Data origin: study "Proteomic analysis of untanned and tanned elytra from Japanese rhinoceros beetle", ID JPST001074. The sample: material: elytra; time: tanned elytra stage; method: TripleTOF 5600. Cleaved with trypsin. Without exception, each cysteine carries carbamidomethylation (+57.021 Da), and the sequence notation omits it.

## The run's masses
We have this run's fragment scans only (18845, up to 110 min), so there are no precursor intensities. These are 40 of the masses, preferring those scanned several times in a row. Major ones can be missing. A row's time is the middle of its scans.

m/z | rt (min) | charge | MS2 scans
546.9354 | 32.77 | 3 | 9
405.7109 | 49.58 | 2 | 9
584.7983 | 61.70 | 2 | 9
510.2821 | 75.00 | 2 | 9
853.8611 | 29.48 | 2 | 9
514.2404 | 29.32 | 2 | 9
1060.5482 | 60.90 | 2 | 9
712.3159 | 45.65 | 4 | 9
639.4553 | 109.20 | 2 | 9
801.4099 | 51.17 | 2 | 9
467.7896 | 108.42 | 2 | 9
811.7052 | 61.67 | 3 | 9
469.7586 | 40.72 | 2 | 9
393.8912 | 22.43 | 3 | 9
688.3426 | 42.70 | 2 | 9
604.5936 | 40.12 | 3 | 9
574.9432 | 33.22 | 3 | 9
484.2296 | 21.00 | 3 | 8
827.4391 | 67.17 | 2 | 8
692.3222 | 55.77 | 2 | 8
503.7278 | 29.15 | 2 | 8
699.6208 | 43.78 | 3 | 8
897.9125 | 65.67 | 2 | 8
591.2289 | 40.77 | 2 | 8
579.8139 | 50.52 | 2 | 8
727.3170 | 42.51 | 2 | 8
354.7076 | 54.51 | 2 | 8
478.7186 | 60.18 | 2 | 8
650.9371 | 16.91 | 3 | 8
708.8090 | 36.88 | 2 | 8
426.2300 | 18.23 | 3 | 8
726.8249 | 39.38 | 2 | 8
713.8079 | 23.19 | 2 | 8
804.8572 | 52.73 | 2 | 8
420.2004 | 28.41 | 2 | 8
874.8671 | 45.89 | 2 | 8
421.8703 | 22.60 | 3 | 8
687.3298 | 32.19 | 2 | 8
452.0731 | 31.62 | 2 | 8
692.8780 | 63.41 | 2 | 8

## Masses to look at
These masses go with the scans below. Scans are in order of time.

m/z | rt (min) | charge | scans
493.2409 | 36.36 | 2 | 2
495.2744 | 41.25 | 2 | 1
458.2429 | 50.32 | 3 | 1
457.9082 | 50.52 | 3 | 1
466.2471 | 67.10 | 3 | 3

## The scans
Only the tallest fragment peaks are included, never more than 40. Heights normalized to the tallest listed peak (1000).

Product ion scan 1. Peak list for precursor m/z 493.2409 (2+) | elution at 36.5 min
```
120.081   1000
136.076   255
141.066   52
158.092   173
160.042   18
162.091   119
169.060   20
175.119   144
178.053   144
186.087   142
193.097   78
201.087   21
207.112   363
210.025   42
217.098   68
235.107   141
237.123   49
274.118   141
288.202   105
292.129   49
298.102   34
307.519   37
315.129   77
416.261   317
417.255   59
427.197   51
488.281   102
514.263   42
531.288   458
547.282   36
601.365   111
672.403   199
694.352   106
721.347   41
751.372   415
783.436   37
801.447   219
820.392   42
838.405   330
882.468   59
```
Ion assignments:
- 120.081: Imm-F
- 136.076: Imm-Y
- 158.092: y1-NH3
- 175.119: y1
- 207.112: a2
- 217.098: b2-H2O
- 235.107: b2
- 274.118: b3-H2O
- 288.202: y2
- 292.129: b3
- 416.261: y4
- 514.263: y5-NH3
- 531.288: y5
- 694.352: y6
- 751.372: y7
- 820.392: y8-H2O
- 838.405: y8
Candidates:
1. FSGYDGAIR (0.99)

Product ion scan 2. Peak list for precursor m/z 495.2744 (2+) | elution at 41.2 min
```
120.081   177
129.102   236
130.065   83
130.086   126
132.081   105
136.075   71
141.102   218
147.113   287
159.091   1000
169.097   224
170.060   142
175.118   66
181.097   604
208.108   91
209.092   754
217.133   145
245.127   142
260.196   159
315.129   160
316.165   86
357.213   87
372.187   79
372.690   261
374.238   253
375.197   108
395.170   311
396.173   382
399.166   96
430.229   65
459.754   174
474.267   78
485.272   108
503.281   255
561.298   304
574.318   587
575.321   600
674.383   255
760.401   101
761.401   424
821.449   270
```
Ion assignments:
- 120.081: Imm-F
- 129.102: y1-H2O
- 130.086: y1-NH3
- 141.102: a2
- 147.113: y1
- 169.097: b2
- 316.165: b3
- 357.213: internal LSVG
- 375.197: y4
- 459.754: y9++
- 474.267: y5
- 561.298: y6
- 674.383: y7
- 821.449: y8
Candidates:
1. APFLSVGGNK (0.99)

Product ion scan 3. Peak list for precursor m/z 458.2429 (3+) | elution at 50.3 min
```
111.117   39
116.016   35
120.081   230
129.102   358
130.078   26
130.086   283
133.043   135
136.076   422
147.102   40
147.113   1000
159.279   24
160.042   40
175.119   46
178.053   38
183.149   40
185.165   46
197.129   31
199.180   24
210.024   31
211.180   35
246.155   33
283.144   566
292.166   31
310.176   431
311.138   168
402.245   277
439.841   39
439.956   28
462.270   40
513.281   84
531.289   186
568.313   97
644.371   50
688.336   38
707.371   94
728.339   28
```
Ion assignments: -
Candidates: no reliable match

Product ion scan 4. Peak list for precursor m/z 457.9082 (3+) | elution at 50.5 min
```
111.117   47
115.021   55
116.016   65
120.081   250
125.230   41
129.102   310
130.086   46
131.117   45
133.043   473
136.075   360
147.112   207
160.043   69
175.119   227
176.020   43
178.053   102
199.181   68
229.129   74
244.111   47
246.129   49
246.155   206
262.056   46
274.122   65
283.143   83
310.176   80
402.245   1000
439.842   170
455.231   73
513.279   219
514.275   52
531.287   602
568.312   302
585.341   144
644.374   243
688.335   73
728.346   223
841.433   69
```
Ion assignments:
- 133.043: Imm-C(cam)
- 136.075: Imm-Y
- 175.119: y1
- 229.129: y2-NH3
- 246.129: internal IC-CO
- 246.155: y2
- 274.122: internal IC
- 402.245: y4
- 455.231: b3
- 513.279: y5-H2O
- 531.287: y5
- 568.312: b4
- 644.374: y6
- 728.346: b5
- 841.433: b6
Candidates:
1. KYYICLEGVAR (0.98)

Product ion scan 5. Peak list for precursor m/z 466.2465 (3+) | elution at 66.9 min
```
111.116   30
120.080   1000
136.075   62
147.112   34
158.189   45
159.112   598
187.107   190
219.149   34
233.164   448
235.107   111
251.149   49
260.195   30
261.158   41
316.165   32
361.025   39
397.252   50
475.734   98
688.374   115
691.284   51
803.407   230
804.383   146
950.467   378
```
Ion assignments: -
Candidates: no peptide assigned

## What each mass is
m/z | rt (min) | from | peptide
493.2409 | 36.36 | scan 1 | FSGYDGAIR
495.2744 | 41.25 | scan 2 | APFLSVGGNK
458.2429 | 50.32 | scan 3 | no label
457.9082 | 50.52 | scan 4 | KYYICLEGVAR
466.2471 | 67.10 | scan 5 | no label